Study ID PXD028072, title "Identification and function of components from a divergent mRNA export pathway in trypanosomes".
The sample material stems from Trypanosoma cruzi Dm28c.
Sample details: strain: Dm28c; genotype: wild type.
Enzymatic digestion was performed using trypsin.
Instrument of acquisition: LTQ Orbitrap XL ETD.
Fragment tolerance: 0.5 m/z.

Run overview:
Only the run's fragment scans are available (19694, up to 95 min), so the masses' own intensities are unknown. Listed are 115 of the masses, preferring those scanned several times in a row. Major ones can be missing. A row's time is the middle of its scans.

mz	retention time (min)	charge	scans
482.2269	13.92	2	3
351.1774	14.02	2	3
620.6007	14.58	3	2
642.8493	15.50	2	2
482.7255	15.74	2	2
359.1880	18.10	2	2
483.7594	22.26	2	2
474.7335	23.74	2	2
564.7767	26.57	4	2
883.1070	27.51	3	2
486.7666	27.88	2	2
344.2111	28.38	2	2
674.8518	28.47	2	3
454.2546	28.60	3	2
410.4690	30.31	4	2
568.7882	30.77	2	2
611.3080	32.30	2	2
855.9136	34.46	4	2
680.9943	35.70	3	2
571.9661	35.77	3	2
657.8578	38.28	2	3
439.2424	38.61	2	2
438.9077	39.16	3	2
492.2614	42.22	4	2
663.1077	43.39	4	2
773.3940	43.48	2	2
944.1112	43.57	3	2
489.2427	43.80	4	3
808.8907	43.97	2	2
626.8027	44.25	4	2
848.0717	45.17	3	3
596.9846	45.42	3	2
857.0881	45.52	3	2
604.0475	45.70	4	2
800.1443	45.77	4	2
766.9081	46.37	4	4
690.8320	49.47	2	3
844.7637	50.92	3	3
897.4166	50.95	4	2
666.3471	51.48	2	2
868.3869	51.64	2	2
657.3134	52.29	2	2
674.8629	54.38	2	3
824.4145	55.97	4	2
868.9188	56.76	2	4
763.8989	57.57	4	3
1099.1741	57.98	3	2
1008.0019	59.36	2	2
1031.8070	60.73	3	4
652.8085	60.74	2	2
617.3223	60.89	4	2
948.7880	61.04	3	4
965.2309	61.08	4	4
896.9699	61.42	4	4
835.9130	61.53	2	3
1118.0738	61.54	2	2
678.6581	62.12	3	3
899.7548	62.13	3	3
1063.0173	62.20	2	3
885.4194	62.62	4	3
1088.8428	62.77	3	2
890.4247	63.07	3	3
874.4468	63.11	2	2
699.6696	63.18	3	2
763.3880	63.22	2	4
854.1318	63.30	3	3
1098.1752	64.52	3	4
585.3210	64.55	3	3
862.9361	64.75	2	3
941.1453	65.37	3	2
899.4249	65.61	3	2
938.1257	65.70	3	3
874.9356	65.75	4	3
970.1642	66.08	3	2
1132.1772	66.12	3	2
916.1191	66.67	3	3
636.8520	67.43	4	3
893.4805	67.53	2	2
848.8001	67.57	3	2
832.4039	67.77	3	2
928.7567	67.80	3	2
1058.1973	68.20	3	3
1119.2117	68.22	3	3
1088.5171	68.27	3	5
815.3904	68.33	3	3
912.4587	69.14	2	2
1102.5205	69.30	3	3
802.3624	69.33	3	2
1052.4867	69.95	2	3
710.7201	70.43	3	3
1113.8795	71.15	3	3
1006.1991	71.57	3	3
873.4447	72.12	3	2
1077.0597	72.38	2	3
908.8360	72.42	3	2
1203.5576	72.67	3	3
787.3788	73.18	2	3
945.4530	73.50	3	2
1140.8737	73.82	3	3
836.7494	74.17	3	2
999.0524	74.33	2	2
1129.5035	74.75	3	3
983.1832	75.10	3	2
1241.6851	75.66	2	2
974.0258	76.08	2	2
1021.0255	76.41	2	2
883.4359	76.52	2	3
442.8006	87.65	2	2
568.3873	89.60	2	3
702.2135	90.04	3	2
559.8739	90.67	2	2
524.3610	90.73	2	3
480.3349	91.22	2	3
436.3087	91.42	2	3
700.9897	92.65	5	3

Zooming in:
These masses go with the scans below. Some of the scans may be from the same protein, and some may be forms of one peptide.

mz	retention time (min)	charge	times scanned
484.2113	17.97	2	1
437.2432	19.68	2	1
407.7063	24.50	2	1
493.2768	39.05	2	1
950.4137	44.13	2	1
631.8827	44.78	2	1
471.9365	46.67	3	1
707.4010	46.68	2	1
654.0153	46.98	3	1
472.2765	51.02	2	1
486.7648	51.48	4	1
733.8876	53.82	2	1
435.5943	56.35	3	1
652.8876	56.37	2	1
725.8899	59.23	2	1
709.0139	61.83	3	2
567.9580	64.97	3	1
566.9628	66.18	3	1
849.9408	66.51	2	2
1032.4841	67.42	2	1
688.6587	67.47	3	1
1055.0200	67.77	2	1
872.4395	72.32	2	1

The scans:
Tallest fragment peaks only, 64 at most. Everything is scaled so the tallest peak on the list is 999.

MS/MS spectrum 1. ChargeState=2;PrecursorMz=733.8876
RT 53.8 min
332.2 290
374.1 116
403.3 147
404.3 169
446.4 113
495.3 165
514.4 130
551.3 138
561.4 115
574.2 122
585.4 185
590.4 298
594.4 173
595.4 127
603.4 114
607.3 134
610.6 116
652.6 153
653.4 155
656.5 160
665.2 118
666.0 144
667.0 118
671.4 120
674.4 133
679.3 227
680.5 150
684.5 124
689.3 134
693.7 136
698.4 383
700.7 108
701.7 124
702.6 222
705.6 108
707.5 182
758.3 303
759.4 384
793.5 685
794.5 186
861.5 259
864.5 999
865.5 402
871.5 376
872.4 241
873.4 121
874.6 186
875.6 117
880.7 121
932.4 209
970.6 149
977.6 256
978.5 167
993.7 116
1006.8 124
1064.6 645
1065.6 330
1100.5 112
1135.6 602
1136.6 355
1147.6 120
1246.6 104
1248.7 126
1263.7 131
ID: M(ox)ALASLANQFTVGK, probability 0.99
Source protein: Phosphotransferase (TCDM_04644, V5BQ43)
Ion assignments: 332.2: b3+, 403.3: b4+, 404.3: y4+, 551.3: y5+, 585.4: b6-H2O+, 603.4: b6+, 674.4: b7+, 679.3: y6+, 793.5: y7+, 794.5: y7+ 13C, 864.5: y8+, 865.5: y8+ 13C, 977.6: y9+, 978.5: y9+ 13C, 1064.6: y10+, 1065.6: y10+ 13C, 1135.6: y11+, 1136.6: y11+ 13C, 1147.6: b11-NH3+, 1246.6: b12-NH3+, 1248.7: y12+, 1263.7: b12+

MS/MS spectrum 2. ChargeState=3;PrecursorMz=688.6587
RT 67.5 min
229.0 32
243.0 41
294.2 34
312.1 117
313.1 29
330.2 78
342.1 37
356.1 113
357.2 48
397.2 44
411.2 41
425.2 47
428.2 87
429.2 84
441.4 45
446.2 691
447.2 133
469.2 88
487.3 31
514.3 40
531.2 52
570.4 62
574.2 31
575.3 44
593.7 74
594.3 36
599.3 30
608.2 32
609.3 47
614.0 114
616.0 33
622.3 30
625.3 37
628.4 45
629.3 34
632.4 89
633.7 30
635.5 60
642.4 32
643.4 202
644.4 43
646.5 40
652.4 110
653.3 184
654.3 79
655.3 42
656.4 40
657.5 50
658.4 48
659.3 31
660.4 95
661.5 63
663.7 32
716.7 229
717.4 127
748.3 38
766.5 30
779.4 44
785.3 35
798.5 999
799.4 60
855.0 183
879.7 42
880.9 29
ID: (pyro)-QLMLYM(ox)VHEM(ox)IEGLEGR, probability 0.99
Source protein: Phosphotransferase (TCDM_04644, V5BQ43)
Ion assignments: 356.1: b3+, 469.2: b4+, 531.2: y5+, 614.0: y15+++, 632.4: b5+, 643.4: y11++ or y6-NH3+, 660.4: y6+, 716.7: y12++, 779.4: b6+, 798.5: y13++, 855.0: y14++

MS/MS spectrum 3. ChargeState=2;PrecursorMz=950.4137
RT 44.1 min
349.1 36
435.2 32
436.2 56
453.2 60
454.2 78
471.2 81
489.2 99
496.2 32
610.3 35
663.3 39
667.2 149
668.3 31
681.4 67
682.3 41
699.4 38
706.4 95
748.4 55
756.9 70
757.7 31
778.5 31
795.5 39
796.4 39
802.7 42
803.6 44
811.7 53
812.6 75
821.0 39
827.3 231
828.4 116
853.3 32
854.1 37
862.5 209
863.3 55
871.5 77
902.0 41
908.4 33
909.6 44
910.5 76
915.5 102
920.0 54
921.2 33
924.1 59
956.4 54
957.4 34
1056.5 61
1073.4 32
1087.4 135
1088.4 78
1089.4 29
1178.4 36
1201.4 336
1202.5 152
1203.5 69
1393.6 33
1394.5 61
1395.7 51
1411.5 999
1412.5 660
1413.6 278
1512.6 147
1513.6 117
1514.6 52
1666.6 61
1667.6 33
ID: GTTQTPINMEC(cam)GNFDSK, probability 0.99
Source protein: Phosphotransferase (TCDM_04644, V5BQ43)
Ion assignments: 349.1: y3+, 471.2: b5-H2O+, 489.2: b5+, 496.2: y4+, 610.3: y5+, 667.2: y6+, 668.3: y6+ 13C, 681.4: b7-H2O+, 699.4: b7+, 706.4: y12++, 756.9: y13++, 795.5: b8-H2O+, 796.4: b8-NH3+, 821.0: y14++, 827.3: y7+, 828.4: y7+ 13C, 862.5: y15-H2O++, 871.5: y15++, 956.4: y8+, 957.4: y8+ 13C, 1056.5: b10-NH3+, 1073.4: b10+, 1087.4: y9+, 1088.4: y9+ 13C, 1201.4: y10+, 1202.5: y10+ 13C, 1393.6: y12-H2O+, 1394.5: y12-NH3+, 1395.7: y12-NH3+ 13C, 1411.5: y12+, 1412.5: y12+ 13C, 1512.6: y13+, 1513.6: y13+ 13C, 1666.6: b15+, 1667.6: b15+ 13C

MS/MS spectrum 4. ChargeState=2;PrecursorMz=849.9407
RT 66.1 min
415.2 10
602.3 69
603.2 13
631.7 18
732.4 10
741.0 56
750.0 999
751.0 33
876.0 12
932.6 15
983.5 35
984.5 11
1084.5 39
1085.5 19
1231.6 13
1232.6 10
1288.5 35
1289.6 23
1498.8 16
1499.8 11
ID: TVPLGFTFSFPTEQK, probability 0.90
Source protein: Phosphotransferase (TCDM_04644, V5BQ43)
Ion assignments: 602.3: y5+, 603.2: y5+ 13C, 741.0: y13-H2O++, 750.0: y13++, 983.5: y8+, 984.5: y8+ 13C, 1084.5: y9+, 1085.5: y9+ 13C, 1288.5: y11+, 1289.6: y11+ 13C

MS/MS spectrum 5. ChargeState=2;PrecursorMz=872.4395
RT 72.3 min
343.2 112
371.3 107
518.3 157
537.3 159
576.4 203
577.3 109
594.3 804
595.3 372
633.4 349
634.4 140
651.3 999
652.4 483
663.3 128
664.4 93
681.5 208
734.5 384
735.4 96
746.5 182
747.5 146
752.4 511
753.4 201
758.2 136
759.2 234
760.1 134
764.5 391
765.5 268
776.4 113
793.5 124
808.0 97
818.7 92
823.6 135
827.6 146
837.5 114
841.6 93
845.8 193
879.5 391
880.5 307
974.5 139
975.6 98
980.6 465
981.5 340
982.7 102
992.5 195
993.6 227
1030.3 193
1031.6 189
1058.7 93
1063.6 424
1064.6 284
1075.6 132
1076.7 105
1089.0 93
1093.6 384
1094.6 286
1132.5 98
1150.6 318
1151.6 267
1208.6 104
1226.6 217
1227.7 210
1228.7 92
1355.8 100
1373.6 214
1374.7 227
ID: (ac)-ATGVFYALDLGGTNFR, probability 0.75
Source protein: Phosphotransferase (TCDM_04644, V5BQ43), if the peptide is right
Ion assignments: 343.2: a4+, 371.3: b4+, 518.3: b5+, 537.3: y4+, 594.3: y5+, 595.3: y5+ 13C, 651.3: y6+, 652.4: y6+ 13C, 663.3: b6-H2O+, 681.5: b6+, 734.5: b7-H2O+, 735.4: b7-H2O+ 13C, 752.4: b7+, 753.4: b7+ 13C, 764.5: y7+, 837.5: a8+, 879.5: y8+, 974.5: y9-H2O+, 975.6: y9-H2O+ 13C, 980.6: b9+, 981.5: b9+ 13C, 992.5: y9+, 1063.6: y10+, 1064.6: y10+ 13C, 1075.6: b10-H2O+, 1076.7: b10-H2O+ 13C, 1093.6: b10+, 1094.6: b10+ 13C, 1150.6: b11+, 1151.6: b11+ 13C, 1208.6: y11-H2O+, 1226.6: y11+, 1227.7: y11+ 13C, 1373.6: y12+, 1374.7: y12+ 13C

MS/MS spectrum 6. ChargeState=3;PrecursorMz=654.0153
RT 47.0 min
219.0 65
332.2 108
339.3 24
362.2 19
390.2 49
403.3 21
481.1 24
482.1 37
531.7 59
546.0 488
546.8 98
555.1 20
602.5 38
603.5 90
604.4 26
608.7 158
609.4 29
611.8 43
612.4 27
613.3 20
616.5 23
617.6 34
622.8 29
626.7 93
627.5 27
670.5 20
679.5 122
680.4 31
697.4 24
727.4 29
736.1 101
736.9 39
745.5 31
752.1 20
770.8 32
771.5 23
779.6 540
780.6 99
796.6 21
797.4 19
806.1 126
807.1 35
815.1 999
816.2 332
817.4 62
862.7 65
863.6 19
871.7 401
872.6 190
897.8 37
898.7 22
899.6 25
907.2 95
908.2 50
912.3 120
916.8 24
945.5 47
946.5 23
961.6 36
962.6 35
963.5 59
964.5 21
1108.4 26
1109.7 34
Against scan 1, this peptide measures about 493.26 Da heavier. Recurring here: that scan's b3+, b4+ and b6+.
ID: M(ox)ALASLANQFTVGKDHLK, probability 0.99
Source protein: Phosphotransferase (TCDM_04644, V5BQ43)
Ion assignments: 219.0: b2+, 332.2: b3+, 403.3: b4+, 603.5: b6+, 604.4: b6+ 13C, 679.5: y12++ or y6-H2O+, 697.4: y6+, 736.1: y13++, 779.6: y14++, 796.6: y7+, 806.1: y15-H2O++, 815.1: y15++, 871.7: y16++, 907.2: y17++

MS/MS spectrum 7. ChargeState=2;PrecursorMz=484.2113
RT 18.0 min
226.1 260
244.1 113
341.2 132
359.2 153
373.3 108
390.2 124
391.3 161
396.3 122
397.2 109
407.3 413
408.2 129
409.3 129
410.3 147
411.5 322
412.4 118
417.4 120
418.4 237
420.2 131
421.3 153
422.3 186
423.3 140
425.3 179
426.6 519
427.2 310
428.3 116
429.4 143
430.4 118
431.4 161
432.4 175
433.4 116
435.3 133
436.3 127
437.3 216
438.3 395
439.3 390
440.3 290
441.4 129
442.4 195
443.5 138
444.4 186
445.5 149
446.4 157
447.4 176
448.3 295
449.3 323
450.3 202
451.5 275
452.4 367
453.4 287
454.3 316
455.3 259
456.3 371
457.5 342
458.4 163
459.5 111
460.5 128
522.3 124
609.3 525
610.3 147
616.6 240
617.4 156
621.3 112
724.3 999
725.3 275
ID: DKDSDTMR, probability 0.99
Source protein: Phosphotransferase (TCDM_04644, V5BQ43)
Ion assignments: 226.1: b2-H2O+, 244.1: b2+, 341.2: b3-H2O+, 359.2: b3+, 407.3: y3+, 408.2: y3+ 13C, 426.6: y7++, 522.3: y4+, 609.3: y5+, 610.3: y5+ 13C, 724.3: y6+, 725.3: y6+ 13C

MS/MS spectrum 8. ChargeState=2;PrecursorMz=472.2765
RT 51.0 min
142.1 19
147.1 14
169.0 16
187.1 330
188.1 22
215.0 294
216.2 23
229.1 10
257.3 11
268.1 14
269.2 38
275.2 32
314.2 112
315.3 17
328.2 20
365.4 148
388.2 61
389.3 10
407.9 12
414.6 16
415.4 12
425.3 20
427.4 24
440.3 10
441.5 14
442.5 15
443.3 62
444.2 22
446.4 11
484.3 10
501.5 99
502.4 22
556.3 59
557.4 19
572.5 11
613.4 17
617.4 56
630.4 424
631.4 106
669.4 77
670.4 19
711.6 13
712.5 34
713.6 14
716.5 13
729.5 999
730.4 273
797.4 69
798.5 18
ID: DVVELLQK, probability 0.99
Source protein: Phosphotransferase (TCDM_04644, V5BQ43)
Ion assignments: 187.1: a2+, 215.0: b2+, 275.2: y2+, 314.2: b3+, 365.4: y6++, 388.2: y3+, 389.3: y3+ 13C, 443.3: b4+, 444.2: b4+ 13C, 501.5: y4+, 502.4: y4+ 13C, 556.3: b5+, 557.4: b5+ 13C, 630.4: y5+, 631.4: y5+ 13C, 669.4: b6+, 670.4: b6+ 13C, 712.5: y6-NH3+, 713.6: y6-NH3+ 13C, 729.5: y6+, 730.4: y6+ 13C, 797.4: b7+, 798.5: b7+ 13C

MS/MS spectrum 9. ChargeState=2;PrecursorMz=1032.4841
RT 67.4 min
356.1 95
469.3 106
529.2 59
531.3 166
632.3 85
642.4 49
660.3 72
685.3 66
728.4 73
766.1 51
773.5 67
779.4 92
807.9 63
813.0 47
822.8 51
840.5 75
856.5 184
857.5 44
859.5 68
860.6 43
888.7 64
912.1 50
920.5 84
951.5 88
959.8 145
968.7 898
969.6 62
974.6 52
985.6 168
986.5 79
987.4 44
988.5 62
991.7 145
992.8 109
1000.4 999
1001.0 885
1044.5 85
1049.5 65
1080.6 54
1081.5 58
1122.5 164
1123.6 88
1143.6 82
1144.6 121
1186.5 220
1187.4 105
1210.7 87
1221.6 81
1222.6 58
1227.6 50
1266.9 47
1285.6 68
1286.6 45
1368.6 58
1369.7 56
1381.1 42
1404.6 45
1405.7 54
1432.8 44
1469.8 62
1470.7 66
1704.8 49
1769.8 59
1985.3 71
Same neutral mass as scan 2, at another charge and at about the same time. The peaks in common include scan 2's b3+, b4+, b5+, b6+, y5+ and y6+.
ID: (pyro)-QLMLYM(ox)VHEM(ox)IEGLEGR, probability 0.99
Source protein: Phosphotransferase (TCDM_04644, V5BQ43)
Ion assignments: 356.1: b3+, 469.3: b4+, 531.3: y5+, 632.3: b5+, 642.4: y6-H2O+, 660.3: y6+, 773.5: y7+, 779.4: b6+, 920.5: y8+, 1049.5: y9+, 1144.6: b9+, 1186.5: y10+, 1187.4: y10+ 13C, 1285.6: y11+, 1286.6: y11+ 13C, 1404.6: b11+, 1432.8: y12+

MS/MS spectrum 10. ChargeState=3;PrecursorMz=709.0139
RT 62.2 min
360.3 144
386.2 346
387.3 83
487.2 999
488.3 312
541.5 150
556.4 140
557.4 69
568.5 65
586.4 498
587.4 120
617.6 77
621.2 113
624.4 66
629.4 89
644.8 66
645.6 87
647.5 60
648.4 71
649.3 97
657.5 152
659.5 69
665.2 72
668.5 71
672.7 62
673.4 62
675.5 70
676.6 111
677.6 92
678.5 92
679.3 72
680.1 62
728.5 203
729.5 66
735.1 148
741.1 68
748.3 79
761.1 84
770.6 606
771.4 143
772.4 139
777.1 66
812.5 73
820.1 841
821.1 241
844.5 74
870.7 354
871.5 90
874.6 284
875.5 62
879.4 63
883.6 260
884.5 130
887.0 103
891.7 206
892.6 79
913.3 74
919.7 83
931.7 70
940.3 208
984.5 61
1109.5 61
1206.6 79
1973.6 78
ID: FVLPVTAYDEAM(ox)DAVTPNR, probability 0.99
Source protein: Phosphotransferase (TCDM_04644, V5BQ43)
Ion assignments: 360.3: b3+, 386.2: y3+, 387.3: y3+ 13C, 487.2: y4+, 488.3: y4+ 13C, 556.4: b5+, 557.4: b5+ 13C, 586.4: y5+, 587.4: y5+ 13C, 629.4: a6+, 657.5: b6+ or y6+, 668.5: b12-H2O++, 728.5: b7+, 729.5: b7+ 13C, 735.1: y13++ or b13++, 770.6: b14++, 772.4: y7+, 820.1: b15++, 870.7: b16++, 874.6: y16-H2O++, 883.6: y16++, 891.7: b8+, 892.6: b8+ 13C, 940.3: y17++, 1206.6: b11+

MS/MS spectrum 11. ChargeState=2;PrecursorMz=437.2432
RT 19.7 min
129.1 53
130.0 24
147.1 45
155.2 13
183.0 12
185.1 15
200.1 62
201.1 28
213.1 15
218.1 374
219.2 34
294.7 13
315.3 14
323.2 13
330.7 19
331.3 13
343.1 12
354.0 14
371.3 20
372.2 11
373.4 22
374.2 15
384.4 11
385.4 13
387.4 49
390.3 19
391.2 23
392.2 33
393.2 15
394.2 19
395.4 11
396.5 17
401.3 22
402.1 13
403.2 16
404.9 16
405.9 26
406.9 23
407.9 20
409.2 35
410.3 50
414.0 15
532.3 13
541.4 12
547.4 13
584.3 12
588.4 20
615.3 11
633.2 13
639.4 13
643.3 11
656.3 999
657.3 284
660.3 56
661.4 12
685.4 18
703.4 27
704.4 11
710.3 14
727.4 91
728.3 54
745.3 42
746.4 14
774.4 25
ID: VADRVDAK, probability 0.99
Source protein: Phosphotransferase (TCDM_04644, V5BQ43)
Ion assignments: 129.1: y1-H2O+, 147.1: y1+, 200.1: y2-H2O+, 218.1: y2+, 656.3: b6+, 657.3: b6+ 13C, 703.4: y6+, 704.4: y6+ 13C, 727.4: b7+, 728.3: b7+ 13C, 774.4: y7+

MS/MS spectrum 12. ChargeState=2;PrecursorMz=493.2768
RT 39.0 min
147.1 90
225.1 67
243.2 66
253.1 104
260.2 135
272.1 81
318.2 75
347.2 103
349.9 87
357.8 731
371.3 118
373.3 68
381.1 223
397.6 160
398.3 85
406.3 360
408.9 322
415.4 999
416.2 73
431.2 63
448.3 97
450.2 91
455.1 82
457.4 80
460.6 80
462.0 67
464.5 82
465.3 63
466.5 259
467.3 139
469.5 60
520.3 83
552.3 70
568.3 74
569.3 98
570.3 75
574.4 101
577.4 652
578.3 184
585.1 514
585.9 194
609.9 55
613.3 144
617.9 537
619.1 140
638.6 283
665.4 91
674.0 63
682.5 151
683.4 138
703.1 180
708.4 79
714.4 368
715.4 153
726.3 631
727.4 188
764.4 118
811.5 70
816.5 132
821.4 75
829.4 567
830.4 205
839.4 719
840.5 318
ID: GVDHGFLIK, probability 0.99
Source protein: Phosphotransferase (TCDM_04644, V5BQ43)
Ion assignments: 147.1: y1+, 243.2: y2-NH3+, 260.2: y2+, 272.1: b3+, 357.8: y6++, 373.3: y3+, 408.9: b4+, 415.4: y7++, 448.3: b5-H2O+, 520.3: y4+, 577.4: y5+, 578.3: y5+ 13C, 613.3: b6+, 708.4: b7-H2O+, 714.4: y6+, 715.4: y6+ 13C, 726.3: b7+, 727.4: b7+ 13C, 821.4: b8-H2O+, 829.4: y7+, 830.4: y7+ 13C, 839.4: b8+, 840.5: b8+ 13C

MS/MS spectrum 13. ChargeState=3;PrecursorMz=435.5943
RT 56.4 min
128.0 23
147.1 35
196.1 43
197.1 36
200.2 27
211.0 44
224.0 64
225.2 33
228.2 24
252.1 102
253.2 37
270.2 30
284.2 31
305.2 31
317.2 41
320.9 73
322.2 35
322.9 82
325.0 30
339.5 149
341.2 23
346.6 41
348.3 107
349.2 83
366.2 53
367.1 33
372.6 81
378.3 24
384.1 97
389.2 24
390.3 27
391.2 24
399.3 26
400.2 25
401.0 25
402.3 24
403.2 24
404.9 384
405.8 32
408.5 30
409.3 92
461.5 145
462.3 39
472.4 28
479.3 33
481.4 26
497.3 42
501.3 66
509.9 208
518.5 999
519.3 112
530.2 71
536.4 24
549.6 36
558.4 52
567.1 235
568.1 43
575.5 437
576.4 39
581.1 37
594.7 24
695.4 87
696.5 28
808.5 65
ID: (ac)-LNNLLQHIAVK, probability 0.75
Source protein: Phosphotransferase (TCDM_04644, V5BQ43), if the peptide is right
Ion assignments: 147.1: y1+, 252.1: b2-H2O+, 284.2: y5++, 317.2: y3+, 348.3: y6++, 384.1: b3+, 404.9: y7++, 461.5: y8++, 497.3: b4+, 518.5: y9++, 567.1: y5+ or y10-NH3++, 575.5: y10++, 695.4: y6+, 696.5: y6+ 13C, 808.5: y7+

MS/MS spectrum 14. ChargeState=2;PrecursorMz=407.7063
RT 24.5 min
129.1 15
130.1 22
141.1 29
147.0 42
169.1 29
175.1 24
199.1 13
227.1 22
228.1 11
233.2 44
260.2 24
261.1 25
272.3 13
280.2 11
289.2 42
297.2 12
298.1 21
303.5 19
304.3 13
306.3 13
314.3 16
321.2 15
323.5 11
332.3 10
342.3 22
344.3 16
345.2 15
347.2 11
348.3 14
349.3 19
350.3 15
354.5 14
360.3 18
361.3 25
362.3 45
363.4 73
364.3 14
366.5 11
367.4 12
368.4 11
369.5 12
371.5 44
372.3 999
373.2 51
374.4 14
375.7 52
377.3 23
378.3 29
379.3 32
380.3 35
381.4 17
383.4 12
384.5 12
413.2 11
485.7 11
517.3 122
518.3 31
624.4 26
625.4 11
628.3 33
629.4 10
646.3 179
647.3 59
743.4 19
ID: APEDLNR, probability 0.99
Source protein: Phosphotransferase (TCDM_04644, V5BQ43)
Ion assignments: 141.1: a2+, 169.1: b2+, 175.1: y1+, 289.2: y2+, 298.1: b3+, 372.3: y6++, 517.3: y4+, 518.3: y4+ 13C, 628.3: y5-H2O+, 629.4: y5-H2O+ 13C, 646.3: y5+, 647.3: y5+ 13C

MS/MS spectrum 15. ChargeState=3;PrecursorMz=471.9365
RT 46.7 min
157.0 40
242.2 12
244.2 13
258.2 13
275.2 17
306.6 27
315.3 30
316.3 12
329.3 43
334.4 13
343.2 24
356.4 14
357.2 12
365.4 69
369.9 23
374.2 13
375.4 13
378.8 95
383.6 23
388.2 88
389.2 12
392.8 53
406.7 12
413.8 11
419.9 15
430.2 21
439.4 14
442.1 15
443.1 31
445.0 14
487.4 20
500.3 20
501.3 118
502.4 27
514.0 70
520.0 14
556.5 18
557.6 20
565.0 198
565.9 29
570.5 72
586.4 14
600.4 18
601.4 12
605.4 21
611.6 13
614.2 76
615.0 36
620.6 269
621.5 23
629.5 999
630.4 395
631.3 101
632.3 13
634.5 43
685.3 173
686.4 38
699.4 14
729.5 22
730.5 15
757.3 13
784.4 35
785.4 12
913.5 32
Compared with scan 8, this peptide measures about 470.25 Da heavier. Recurring here: that scan's y3+, y4+, y5+, y6+ and y6++. Shifted by that mass: scan 8's b2+ to 685.3 (b7+ here), b3+ to 784.4 (b8+ here), b4+ to 913.5 (b9+ here).
ID: GVEGKDVVELLQK, probability 0.99
Source protein: Phosphotransferase (TCDM_04644, V5BQ43)
Ion assignments: 157.0: b2+, 365.4: y6++, 383.6: b8-H2O++, 388.2: y3+, 389.2: y3+ 13C, 392.8: b8++, 501.3: y4+, 502.4: y4+ 13C, 514.0: b10++, 565.0: y10++, 570.5: b11++, 620.6: y11-H2O++, 629.5: y11++, 630.4: y5+, 631.3: y5+ 13C, 634.5: b12++, 685.3: b7+, 686.4: b7+ 13C, 729.5: y6+, 784.4: b8+, 785.4: b8+ 13C, 913.5: b9+

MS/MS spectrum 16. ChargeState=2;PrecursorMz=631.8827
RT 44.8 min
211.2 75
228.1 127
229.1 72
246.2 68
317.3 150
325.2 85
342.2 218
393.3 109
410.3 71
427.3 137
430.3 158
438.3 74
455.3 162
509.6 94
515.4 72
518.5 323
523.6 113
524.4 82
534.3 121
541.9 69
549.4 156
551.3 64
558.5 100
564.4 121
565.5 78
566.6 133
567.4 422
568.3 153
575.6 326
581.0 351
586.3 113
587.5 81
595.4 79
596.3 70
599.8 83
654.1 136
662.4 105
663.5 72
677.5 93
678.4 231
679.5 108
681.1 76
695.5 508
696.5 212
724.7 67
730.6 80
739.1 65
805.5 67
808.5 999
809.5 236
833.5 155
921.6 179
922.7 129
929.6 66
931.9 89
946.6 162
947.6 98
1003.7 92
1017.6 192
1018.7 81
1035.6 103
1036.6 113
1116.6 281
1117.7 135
ID: LNNLLQHIAVK, probability 0.99
Source protein: Phosphotransferase (TCDM_04644, V5BQ43)
Ion assignments: 211.2: b2-NH3+, 228.1: b2+, 246.2: y2+, 317.3: y3+, 325.2: b3-NH3+, 342.2: b3+, 427.3: a4+, 430.3: y4+, 438.3: b4-NH3+, 455.3: b4+, 518.5: y9++, 551.3: b5-NH3+, 567.4: y5+, 575.6: y10++, 677.5: y6-H2O+, 678.4: b6-H2O+ or y6-NH3+, 695.5: y6+, 805.5: a7+, 808.5: y7+, 809.5: y7+ 13C, 833.5: b7+, 921.6: y8+, 922.7: y8+ 13C, 929.6: b8-NH3+, 946.6: b8+, 947.6: b8+ 13C, 1017.6: b9+, 1018.7: b9+ 13C, 1035.6: y9+, 1116.6: b10+, 1117.7: b10+ 13C

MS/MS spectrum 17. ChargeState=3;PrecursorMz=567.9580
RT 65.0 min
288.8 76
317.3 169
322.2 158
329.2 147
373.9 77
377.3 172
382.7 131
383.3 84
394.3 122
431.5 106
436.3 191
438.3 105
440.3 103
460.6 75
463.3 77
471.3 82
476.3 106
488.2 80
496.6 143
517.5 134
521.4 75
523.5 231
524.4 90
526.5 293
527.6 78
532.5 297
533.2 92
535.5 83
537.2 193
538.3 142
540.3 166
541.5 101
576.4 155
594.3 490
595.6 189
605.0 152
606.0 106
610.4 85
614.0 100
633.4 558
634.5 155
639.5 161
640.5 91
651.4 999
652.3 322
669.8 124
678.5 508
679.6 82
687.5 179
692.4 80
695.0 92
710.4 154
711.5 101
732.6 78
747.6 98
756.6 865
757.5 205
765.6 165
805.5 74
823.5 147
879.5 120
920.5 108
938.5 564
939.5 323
ID: ATGVFYALDLGGTNFR, probability 0.99
Source protein: Phosphotransferase (TCDM_04644, V5BQ43)
Ion assignments: 322.2: y2+, 329.2: b4+, 382.7: y7++, 436.3: y3+, 440.3: y8++, 476.3: b5+, 517.5: b10-H2O++, 526.5: b10++, 532.5: y10++, 594.3: y5+, 614.0: y11++, 633.4: y6-H2O+ or b13++, 651.4: y6+, 652.3: y6+ 13C, 678.5: y12-H2O++, 687.5: y12++, 692.4: b7-H2O+, 710.4: b7+, 756.6: y14-H2O++, 765.6: y14++, 805.5: b8-H2O+, 823.5: b8+, 879.5: y8+, 920.5: b9-H2O+, 938.5: b9+, 939.5: b9+ 13C

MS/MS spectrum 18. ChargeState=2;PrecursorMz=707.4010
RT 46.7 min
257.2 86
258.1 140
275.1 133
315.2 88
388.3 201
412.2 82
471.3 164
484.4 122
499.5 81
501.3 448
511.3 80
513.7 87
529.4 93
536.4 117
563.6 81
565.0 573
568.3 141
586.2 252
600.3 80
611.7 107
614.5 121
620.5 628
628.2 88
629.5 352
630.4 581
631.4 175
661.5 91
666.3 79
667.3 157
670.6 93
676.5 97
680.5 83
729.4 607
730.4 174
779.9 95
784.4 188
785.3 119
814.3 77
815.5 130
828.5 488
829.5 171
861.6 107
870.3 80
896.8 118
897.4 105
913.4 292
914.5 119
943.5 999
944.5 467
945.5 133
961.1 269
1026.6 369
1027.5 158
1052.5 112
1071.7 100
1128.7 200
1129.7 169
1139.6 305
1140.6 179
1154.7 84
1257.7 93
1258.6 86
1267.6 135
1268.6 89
Same neutral mass as scan 15, in a different charge state and at about the same time. The peaks in common include scan 15's b8+, b9+, y3+, y4+, y5+, y6+, y10++ and y11++.
ID: GVEGKDVVELLQK, probability 0.99
Source protein: Phosphotransferase (TCDM_04644, V5BQ43)
Ion assignments: 257.2: y2-H2O+, 258.1: a3+ or y2-NH3+, 275.1: y2+, 315.2: a4+, 388.3: y3+, 471.3: b5+, 501.3: y4+, 536.4: y9++, 565.0: y10++, 568.3: b6-H2O+, 586.2: b6+, 620.5: y11-H2O++, 629.5: y11++, 630.4: y5+, 631.4: y5+ 13C, 667.3: b7-H2O+, 729.4: y6+, 730.4: y6+ 13C, 784.4: b8+, 785.3: b8+ 13C, 828.5: y7+, 829.5: y7+ 13C, 913.4: b9+, 914.5: b9+ 13C, 943.5: y8+, 944.5: y8+ 13C, 1026.6: b10+, 1027.5: b10+ 13C, 1071.7: y9+, 1128.7: y10+, 1129.7: y10+ 13C, 1139.6: b11+, 1140.6: b11+ 13C, 1257.7: y11+, 1258.6: y11+ 13C, 1267.6: b12+, 1268.6: b12+ 13C

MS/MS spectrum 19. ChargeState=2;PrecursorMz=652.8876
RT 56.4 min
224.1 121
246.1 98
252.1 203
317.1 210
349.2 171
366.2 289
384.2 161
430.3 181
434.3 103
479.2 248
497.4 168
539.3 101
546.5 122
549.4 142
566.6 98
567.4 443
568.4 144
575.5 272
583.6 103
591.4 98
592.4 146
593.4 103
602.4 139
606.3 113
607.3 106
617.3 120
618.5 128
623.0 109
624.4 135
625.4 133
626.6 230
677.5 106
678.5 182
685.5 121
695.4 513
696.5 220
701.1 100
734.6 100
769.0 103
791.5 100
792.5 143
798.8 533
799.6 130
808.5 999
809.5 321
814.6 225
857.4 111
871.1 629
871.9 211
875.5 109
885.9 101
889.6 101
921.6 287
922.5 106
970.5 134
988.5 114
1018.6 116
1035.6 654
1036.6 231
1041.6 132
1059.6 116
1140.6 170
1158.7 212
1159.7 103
Compared with scan 16, the neutral mass is about 42.01 Da heavier. The peaks in common include scan 16's y3+, y4+, y5+, y6+, y7+, y8+, y9+ and y10++. Shifted by that mass: scan 16's b3+ to 384.2, b4+ to 497.4, b7+ to 875.5, b8+ to 988.5, b9+ to 1059.6.
ID: (ac)-LNNLLQHIAVK, probability 0.85
Source protein: Phosphotransferase (TCDM_04644, V5BQ43)
Ion assignments: 246.1: y2+, 252.1: b2-H2O+, 317.1: y3+, 366.2: b3-H2O+, 384.2: b3+, 430.3: y4+, 479.2: b4-H2O+, 497.4: b4+, 567.4: y5+, 568.4: y5+ 13C, 575.5: y10++, 592.4: b5-H2O+, 695.4: y6+, 696.5: y6+ 13C, 791.5: y7-NH3+, 808.5: y7+, 809.5: y7+ 13C, 857.4: b7-H2O+, 875.5: b7+, 921.6: y8+, 922.5: y8+ 13C, 970.5: b8-H2O+, 988.5: b8+, 1018.6: y9-NH3+, 1035.6: y9+, 1036.6: y9+ 13C, 1041.6: b9-H2O+, 1059.6: b9+, 1140.6: b10-H2O+, 1158.7: b10+, 1159.7: b10+ 13C

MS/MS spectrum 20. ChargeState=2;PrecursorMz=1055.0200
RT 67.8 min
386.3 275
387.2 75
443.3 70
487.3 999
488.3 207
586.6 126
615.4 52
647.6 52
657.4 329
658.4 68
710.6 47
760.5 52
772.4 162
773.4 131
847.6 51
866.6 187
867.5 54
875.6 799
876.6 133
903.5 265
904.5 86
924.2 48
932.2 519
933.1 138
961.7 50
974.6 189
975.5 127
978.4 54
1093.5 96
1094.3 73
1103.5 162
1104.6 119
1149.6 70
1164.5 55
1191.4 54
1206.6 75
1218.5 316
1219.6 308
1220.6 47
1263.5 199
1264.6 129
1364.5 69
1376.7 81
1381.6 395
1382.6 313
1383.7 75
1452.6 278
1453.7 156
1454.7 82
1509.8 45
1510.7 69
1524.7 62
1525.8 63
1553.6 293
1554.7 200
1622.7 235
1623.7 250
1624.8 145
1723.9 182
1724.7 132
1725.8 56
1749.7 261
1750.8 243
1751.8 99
Relative to scan 10, the neutral mass is about 15.99 Da lighter. Recurring here: that scan's b11+, y3+, y4+, y5+ and y7+. Moved by the same mass, divided by the ion's charge: scan 10's y16++ to 875.6, y17++ to 932.2.
ID: FVLPVTAYDEAMDAVTPNR, probability 0.99
Source protein: Phosphotransferase (TCDM_04644, V5BQ43)
Ion assignments: 386.3: y3+, 387.2: y3+ 13C, 487.3: y4+, 488.3: y4+ 13C, 586.6: y5+, 657.4: y6+ or b6+, 710.6: b7-H2O+, 772.4: y7+, 866.6: y16-H2O++, 875.6: y16++, 903.5: y8+, 904.5: y8+ 13C, 932.2: y17++, 974.6: y9+, 975.5: y9+ 13C, 978.4: a9+, 1103.5: y10+, 1104.6: y10+ 13C, 1206.6: b11+, 1218.5: y11+, 1364.5: y12-NH3+, 1381.6: y12+, 1382.6: y12+ 13C, 1452.6: y13+ or b13+, 1553.6: y14+, 1554.7: y14+ 13C, 1622.7: b15+, 1623.7: b15+ 13C, 1723.9: b16+, 1724.7: b16+ 13C, 1749.7: y16+, 1750.8: y16+ 13C

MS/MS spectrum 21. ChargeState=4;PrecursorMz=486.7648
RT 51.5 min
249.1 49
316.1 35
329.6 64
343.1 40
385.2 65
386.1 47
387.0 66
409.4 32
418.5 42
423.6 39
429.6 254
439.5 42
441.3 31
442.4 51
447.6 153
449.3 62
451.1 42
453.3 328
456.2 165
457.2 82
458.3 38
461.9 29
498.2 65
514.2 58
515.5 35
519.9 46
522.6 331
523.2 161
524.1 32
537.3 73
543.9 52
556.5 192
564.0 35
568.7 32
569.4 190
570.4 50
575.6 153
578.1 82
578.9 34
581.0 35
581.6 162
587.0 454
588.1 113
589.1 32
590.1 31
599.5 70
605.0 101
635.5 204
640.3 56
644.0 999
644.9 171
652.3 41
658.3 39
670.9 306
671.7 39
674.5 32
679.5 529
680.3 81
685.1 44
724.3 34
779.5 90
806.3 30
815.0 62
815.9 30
ID: MALASLANQFTVGKDHLK, probability 0.99
Source protein: Phosphotransferase (TCDM_04644, V5BQ43)
Ion assignments: 316.1: b3+, 429.6: y11+++, 453.3: y12+++, 456.2: b5-H2O+, 522.6: y9++, 569.4: b6-H2O+, 570.4: b6-H2O+ 13C, 581.6: y16+++, 587.0: y10++, 644.0: y11++, 658.3: b7+, 679.5: y12++, 779.5: y14++ or y7-NH3+

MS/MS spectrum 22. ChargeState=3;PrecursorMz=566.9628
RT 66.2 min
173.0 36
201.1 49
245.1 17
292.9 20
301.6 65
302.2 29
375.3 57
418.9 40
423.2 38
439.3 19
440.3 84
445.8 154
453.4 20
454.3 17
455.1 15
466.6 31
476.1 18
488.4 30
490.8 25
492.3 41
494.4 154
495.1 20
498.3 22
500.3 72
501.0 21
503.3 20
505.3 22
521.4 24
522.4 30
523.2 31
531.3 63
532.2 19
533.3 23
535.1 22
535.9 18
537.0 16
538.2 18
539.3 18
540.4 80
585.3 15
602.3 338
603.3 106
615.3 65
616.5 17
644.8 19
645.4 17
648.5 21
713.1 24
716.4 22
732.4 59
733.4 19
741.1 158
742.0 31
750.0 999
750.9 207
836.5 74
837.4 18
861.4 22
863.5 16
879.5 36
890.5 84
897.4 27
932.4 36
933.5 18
ID: TVPLGFTFSFPTEQK, probability 0.99
Source protein: Phosphotransferase (TCDM_04644, V5BQ43)
Ion assignments: 173.0: a2+, 201.1: b2+, 418.9: y7++, 440.3: a5+, 492.3: y8++, 505.3: y4+, 602.3: y5+, 603.3: y5+ 13C, 615.3: b6+, 616.5: b6+ 13C, 648.5: b12++, 716.4: b7+, 741.1: y13-H2O++, 750.0: y13++, 836.5: y7+, 837.4: y7+ 13C, 932.4: b9-H2O+, 933.5: b9-H2O+ 13C

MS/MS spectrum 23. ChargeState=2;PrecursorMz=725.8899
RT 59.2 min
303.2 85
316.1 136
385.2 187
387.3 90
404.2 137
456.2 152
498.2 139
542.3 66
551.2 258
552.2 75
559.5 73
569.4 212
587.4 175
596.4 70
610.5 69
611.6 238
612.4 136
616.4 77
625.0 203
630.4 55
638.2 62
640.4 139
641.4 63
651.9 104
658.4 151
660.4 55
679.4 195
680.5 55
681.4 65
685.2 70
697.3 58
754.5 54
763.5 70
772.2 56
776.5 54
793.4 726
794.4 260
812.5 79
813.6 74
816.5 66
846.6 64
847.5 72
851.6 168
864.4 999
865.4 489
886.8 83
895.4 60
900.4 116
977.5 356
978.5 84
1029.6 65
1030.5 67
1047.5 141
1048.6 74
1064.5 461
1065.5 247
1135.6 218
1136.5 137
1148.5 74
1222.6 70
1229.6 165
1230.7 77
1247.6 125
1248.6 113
Relative to scan 1, this peptide measures about 16.00 Da lighter. Recurring here: that scan's y4+, y5+, y6+, y7+, y8+, y9+, y10+ and y11+. Moved by the same mass: scan 1's b3+ to 316.1, b4+ to 387.3, b6+ to 587.4, b7+ to 658.4, b12+ to 1247.6.
ID: MALASLANQFTVGK, probability 0.99
Source protein: Phosphotransferase (TCDM_04644, V5BQ43)
Ion assignments: 303.2: y3+, 316.1: b3+, 387.3: b4+, 404.2: y4+, 456.2: b5-H2O+, 551.2: y5+, 552.2: y5+ 13C, 569.4: b6-H2O+, 587.4: b6+, 625.0: y12++, 630.4: a7+, 658.4: b7+, 660.4: y13++, 679.4: y6+, 680.5: y6+ 13C, 754.5: b8-H2O+, 776.5: y7-NH3+, 793.4: y7+, 794.4: y7+ 13C, 847.5: y8-NH3+, 864.4: y8+, 865.4: y8+ 13C, 900.4: b9+, 977.5: y9+, 978.5: y9+ 13C, 1029.6: b10-H2O+, 1030.5: b10-NH3+, 1047.5: b10+, 1048.6: b10+ 13C, 1064.5: y10+, 1065.5: y10+ 13C, 1135.6: y11+, 1136.5: y11+ 13C, 1148.5: b11+, 1229.6: b12-H2O+, 1247.6: b12+

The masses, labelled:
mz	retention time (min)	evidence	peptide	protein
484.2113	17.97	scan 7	DKDSDTMR	Phosphotransferase (V5BQ43)
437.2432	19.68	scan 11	VADRVDAK	Phosphotransferase (V5BQ43)
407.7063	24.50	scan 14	APEDLNR	Phosphotransferase (V5BQ43)
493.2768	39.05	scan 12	GVDHGFLIK	Phosphotransferase (V5BQ43)
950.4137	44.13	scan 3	GTTQTPINMEC(cam)GNFDSK	Phosphotransferase (V5BQ43)
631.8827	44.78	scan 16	LNNLLQHIAVK	Phosphotransferase (V5BQ43)
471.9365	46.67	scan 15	GVEGKDVVELLQK	Phosphotransferase (V5BQ43)
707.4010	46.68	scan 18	GVEGKDVVELLQK	Phosphotransferase (V5BQ43)
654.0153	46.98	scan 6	M(ox)ALASLANQFTVGKDHLK	Phosphotransferase (V5BQ43)
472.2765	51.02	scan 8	DVVELLQK	Phosphotransferase (V5BQ43)
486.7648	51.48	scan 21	MALASLANQFTVGKDHLK	Phosphotransferase (V5BQ43)
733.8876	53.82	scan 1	M(ox)ALASLANQFTVGK	Phosphotransferase (V5BQ43)
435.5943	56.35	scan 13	(ac)-LNNLLQHIAVK (uncertain)	Phosphotransferase (V5BQ43), if the peptide is right
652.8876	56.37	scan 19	(ac)-LNNLLQHIAVK	Phosphotransferase (V5BQ43)
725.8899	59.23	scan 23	MALASLANQFTVGK	Phosphotransferase (V5BQ43)
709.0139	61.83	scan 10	FVLPVTAYDEAM(ox)DAVTPNR	Phosphotransferase (V5BQ43)
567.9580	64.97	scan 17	ATGVFYALDLGGTNFR	Phosphotransferase (V5BQ43)
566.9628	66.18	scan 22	TVPLGFTFSFPTEQK	Phosphotransferase (V5BQ43)
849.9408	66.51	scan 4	TVPLGFTFSFPTEQK	Phosphotransferase (V5BQ43)
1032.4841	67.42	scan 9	(pyro)-QLMLYM(ox)VHEM(ox)IEGLEGR	Phosphotransferase (V5BQ43)
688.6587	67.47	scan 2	(pyro)-QLMLYM(ox)VHEM(ox)IEGLEGR	Phosphotransferase (V5BQ43)
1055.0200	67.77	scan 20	FVLPVTAYDEAMDAVTPNR	Phosphotransferase (V5BQ43)
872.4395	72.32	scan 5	(ac)-ATGVFYALDLGGTNFR (uncertain)	Phosphotransferase (V5BQ43), if the peptide is right

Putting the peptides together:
- Scans 1, 2, 3, 4, 6, 7, 8, 9, 10, 11, 12, 14, 15, 16, 17, 18, 19, 20, 21, 22 and 23: 14 peptides of Phosphotransferase (TCDM_04644, V5BQ43). These scans cover residues 5-23, 29-63, 82-97, 108-115, 146-176, 185-197, 260-276 and 279-297 of its 471 residues. Scans 5 and 13 may belong here too.